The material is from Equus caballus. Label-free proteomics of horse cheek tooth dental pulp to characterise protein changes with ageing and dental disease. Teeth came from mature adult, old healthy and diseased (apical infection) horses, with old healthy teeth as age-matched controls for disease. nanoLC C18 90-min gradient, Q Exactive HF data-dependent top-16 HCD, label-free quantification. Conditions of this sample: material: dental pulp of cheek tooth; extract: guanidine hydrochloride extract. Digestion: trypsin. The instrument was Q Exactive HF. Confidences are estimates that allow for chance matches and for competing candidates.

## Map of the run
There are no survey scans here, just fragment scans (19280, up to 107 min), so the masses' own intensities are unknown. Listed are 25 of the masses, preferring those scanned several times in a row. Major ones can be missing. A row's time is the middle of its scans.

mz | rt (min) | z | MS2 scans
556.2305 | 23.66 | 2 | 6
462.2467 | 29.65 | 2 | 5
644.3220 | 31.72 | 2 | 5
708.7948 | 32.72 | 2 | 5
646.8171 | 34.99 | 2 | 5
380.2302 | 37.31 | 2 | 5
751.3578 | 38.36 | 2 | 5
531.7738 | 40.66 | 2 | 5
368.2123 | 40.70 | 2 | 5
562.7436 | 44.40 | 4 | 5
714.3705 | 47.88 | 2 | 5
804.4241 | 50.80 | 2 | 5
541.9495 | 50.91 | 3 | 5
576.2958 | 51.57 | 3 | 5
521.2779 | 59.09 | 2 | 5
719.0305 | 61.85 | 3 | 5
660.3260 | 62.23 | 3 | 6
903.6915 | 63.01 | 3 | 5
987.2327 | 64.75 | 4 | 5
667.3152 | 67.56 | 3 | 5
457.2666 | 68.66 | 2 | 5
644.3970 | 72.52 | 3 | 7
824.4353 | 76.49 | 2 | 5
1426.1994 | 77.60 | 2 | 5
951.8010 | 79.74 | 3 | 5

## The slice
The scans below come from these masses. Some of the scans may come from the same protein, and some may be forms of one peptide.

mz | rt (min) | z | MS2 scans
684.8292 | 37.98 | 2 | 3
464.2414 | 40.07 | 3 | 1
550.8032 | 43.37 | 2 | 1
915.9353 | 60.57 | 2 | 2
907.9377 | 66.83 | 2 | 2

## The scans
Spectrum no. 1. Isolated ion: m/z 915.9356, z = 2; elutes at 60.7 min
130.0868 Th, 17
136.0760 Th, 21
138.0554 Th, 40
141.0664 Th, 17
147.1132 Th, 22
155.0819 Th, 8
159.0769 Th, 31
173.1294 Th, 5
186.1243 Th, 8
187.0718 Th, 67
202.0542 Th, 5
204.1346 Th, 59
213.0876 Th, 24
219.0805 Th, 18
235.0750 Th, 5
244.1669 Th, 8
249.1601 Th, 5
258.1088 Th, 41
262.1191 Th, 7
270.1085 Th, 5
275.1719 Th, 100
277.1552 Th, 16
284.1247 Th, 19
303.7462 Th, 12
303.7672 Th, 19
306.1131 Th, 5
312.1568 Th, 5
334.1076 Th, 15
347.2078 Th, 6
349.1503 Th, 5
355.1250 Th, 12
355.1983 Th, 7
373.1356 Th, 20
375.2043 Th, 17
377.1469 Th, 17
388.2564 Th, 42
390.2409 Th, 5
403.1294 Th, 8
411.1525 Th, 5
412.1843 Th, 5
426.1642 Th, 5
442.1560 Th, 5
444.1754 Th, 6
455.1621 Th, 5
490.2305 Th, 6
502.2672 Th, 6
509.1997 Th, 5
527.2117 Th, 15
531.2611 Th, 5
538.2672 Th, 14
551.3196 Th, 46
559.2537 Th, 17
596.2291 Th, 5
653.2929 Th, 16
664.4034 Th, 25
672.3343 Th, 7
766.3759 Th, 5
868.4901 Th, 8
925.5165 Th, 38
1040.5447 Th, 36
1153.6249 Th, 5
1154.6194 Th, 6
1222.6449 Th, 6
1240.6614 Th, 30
Hits: {"GEADAM(ox)SLDGGFIYIAGK": 0.99}
Peak identities: {"y1-NH3": 130.0868, "immonium Y": 136.0760, "y1": 147.1132, "a2": 159.0769, "y2-H2O": 186.1243, "b2": 187.0718, "y2": 204.1346, "int. AM(ox)": 219.0805, "int. M(ox)S": 235.0750, "int. IY-CO": 249.1601, "b3": 258.1088, "int. GGF": 262.1191, "y3": 275.1719, "int. IY": 277.1552, "int. AM(ox)S": 306.1131, "int. DAM(ox)": 334.1076, "b4-H2O": 355.1250, "b4": 373.1356, "int. GGFI": 375.2043, "int. DGGF": 377.1469, "y4": 388.2564, "int. IYI": 390.2409, "b5-H2O": 426.1642, "b5": 444.1754, "b6-CH4SO": 527.2117, "y5": 551.3196, "y6": 664.4034, "y8": 868.4901, "y9": 925.5165, "y10": 1040.5447, "y11": 1153.6249, "y11 iso1": 1154.6194, "y12-H2O": 1222.6449, "y12": 1240.6614}

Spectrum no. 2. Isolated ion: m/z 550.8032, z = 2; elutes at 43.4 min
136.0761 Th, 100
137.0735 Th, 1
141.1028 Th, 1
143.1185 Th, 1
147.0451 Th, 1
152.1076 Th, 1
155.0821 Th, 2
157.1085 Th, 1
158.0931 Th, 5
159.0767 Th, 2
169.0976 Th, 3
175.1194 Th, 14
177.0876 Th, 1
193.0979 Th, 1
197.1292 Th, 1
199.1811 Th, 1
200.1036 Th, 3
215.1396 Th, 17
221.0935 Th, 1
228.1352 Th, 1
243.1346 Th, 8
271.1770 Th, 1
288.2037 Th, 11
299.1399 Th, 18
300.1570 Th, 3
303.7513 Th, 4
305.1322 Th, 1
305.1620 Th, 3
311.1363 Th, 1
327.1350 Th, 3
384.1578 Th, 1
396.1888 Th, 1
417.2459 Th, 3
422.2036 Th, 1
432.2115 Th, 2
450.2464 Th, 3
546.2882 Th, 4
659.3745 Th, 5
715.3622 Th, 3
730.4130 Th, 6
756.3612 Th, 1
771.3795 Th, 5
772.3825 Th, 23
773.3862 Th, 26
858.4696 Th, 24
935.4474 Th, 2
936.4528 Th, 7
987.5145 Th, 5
Hits: {"LEGAALEELR": 0.99}
Peak identities: {"y1-H2O": 157.1085, "y1-NH3": 158.0931, "y1": 175.1194, "int. GAA": 200.1036, "a2": 215.1396, "b2": 243.1346, "y2-NH3": 271.1770, "y2": 288.2037, "b3": 300.1570, "y3": 417.2459, "y4": 546.2882, "y5": 659.3745, "y6": 730.4130, "y8": 858.4696, "y9": 987.5145}

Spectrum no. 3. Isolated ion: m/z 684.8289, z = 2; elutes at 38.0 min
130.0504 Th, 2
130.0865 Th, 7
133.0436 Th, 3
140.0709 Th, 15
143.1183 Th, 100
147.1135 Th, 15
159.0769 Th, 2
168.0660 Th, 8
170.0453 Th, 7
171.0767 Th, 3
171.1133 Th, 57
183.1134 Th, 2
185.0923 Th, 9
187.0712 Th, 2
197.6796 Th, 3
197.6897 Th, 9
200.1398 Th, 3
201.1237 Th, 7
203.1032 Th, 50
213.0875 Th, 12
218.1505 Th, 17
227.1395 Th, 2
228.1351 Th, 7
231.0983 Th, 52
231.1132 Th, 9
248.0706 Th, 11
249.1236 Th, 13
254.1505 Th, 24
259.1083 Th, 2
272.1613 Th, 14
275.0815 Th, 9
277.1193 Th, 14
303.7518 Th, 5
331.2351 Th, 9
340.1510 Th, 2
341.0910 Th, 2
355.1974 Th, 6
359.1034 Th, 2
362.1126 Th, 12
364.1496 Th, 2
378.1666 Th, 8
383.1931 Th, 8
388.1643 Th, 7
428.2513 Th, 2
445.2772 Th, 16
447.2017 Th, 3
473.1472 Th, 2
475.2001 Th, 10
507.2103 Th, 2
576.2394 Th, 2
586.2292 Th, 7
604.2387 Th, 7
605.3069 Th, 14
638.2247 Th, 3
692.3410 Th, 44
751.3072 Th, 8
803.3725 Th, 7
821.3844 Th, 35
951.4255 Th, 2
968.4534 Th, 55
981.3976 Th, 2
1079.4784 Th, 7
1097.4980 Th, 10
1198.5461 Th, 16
Hits: {"AVTEFESC(cam)NLAK": 0.99}
Peak identities: {"y1-NH3": 130.0865, "immonium C(cam)": 133.0436, "a2": 143.1183, "y1": 147.1135, "b2": 171.1133, "y2-H2O": 200.1398, "y2-NH3": 201.1237, "int. TE-CO": 203.1032, "int. TE-H2O": 213.0875, "y2": 218.1505, "int. NL": 228.1351, "int. TE": 231.0983, "int. SC(cam)": 248.0706, "int. EF-CO": 249.1236, "b3-H2O": 254.1505, "int. EF-H2O": 259.1083, "b3": 272.1613, "int. C(cam)N": 275.0815, "int. EF": 277.1193, "y3": 331.2351, "int. SC(cam)N": 362.1126, "int. FES": 364.1496, "int. TEF": 378.1666, "b4-H2O": 383.1931, "int. C(cam)NL": 388.1643, "y4-NH3": 428.2513, "y4": 445.2772, "int. SC(cam)NL": 475.2001, "int. TEFE": 507.2103, "y5": 605.3069, "y6": 692.3410, "y7-H2O": 803.3725, "y7": 821.3844, "y8-NH3": 951.4255, "y8": 968.4534, "y9-H2O": 1079.4784, "y9": 1097.4980, "y10": 1198.5461}

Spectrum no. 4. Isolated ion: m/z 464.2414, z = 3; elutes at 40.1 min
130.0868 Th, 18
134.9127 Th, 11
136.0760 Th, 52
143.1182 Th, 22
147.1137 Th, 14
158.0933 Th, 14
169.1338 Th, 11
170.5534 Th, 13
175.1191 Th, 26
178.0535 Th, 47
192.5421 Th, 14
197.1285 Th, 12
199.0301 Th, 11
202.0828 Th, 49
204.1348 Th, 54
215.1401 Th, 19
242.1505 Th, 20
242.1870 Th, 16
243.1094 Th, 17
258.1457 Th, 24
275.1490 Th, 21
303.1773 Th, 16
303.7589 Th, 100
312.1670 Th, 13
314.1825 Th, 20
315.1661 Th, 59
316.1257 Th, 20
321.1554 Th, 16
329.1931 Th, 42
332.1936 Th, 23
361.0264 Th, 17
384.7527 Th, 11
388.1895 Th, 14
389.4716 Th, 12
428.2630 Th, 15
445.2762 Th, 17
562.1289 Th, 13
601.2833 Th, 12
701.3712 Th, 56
Hits: {"NSNFQLNQLQGK": 0.99}
Peak identities: {"y1-NH3": 130.0868, "y1": 147.1137, "b2": 202.0828, "y2": 204.1348, "y3-H2O": 314.1825, "y3-NH3": 315.1661, "b3": 316.1257, "y3": 332.1936, "y4": 445.2762}

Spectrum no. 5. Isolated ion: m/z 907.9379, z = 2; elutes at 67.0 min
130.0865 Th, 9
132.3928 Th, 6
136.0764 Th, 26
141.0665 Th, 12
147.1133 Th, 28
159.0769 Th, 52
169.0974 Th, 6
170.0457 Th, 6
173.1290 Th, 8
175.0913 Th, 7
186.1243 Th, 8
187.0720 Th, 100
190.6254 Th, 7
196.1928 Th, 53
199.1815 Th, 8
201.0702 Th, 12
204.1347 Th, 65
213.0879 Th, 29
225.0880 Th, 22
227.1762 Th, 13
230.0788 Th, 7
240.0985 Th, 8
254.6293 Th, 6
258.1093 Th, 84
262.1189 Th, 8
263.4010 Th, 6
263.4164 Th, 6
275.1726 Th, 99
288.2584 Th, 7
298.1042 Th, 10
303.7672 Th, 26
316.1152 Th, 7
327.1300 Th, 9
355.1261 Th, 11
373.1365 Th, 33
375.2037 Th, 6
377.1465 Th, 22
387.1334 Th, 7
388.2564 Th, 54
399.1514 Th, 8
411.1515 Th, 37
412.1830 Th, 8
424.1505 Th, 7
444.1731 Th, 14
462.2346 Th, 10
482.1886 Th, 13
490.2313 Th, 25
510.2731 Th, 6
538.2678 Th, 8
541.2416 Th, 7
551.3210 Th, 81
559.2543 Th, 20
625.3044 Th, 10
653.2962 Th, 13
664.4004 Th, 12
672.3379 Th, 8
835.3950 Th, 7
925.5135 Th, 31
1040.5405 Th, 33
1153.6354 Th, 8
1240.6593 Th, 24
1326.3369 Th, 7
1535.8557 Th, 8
Compared with scan 1, this peptide measures about 16.00 Da lighter. Shared peaks include scan 1's y3, y4, y5, y6, y9, y10, y11 and y12.
Hits: {"GEADAMSLDGGFIYIAGK": 0.99}
Peak identities: {"y1-NH3": 130.0865, "immonium Y": 136.0764, "y1": 147.1133, "a2": 159.0769, "y2-H2O": 186.1243, "b2": 187.0720, "y2": 204.1347, "int. DGG": 230.0788, "b3-H2O": 240.0985, "b3": 258.1093, "int. GGF": 262.1189, "y3": 275.1726, "int. EAD-H2O": 298.1042, "int. EAD": 316.1152, "b4-H2O": 355.1261, "b4": 373.1365, "int. GGFI": 375.2037, "int. DGGF": 377.1465, "y4": 388.2564, "b5": 444.1731, "y5": 551.3210, "y6": 664.4004, "y9": 925.5135, "y10": 1040.5405, "y11": 1153.6354, "y12": 1240.6593}

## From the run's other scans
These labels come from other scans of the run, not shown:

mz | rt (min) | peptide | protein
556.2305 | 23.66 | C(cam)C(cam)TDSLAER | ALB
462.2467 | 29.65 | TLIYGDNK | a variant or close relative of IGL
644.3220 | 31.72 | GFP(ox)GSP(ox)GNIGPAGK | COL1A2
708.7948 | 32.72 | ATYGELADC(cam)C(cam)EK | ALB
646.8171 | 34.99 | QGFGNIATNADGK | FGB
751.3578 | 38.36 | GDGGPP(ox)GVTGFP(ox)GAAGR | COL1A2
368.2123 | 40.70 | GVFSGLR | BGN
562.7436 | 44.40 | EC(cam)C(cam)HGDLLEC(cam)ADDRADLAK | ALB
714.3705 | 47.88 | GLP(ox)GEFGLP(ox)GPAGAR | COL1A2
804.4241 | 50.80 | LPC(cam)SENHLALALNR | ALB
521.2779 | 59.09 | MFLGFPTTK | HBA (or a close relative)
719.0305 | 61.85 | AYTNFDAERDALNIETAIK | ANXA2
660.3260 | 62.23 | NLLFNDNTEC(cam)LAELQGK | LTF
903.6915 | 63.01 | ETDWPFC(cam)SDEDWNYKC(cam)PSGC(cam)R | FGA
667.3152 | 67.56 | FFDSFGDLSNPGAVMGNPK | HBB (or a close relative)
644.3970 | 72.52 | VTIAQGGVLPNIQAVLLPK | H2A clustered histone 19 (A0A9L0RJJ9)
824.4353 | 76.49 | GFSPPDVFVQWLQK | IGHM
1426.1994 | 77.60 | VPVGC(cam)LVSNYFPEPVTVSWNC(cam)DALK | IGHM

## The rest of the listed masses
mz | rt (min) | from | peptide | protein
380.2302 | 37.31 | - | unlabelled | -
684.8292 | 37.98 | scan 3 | AVTEFESC(cam)NLAK | a variant or close relative of TF
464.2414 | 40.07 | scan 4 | NSNFQLNQLQGK | TF
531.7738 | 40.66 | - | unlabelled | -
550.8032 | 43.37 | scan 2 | LEGAALEELR | PTX3
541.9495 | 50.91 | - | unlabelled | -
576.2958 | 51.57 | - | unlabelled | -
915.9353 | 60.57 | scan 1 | GEADAM(ox)SLDGGFIYIAGK | TF
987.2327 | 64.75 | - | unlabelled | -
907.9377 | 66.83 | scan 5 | GEADAMSLDGGFIYIAGK | TF
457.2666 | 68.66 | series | likely an ethoxylated polymer, one of a series with steps of C2H4O | -
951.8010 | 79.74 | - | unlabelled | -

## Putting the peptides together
- Scans 1, 3, 4 and 5: 3 peptides of Serotransferrin (TF, P27425) or of its close relatives.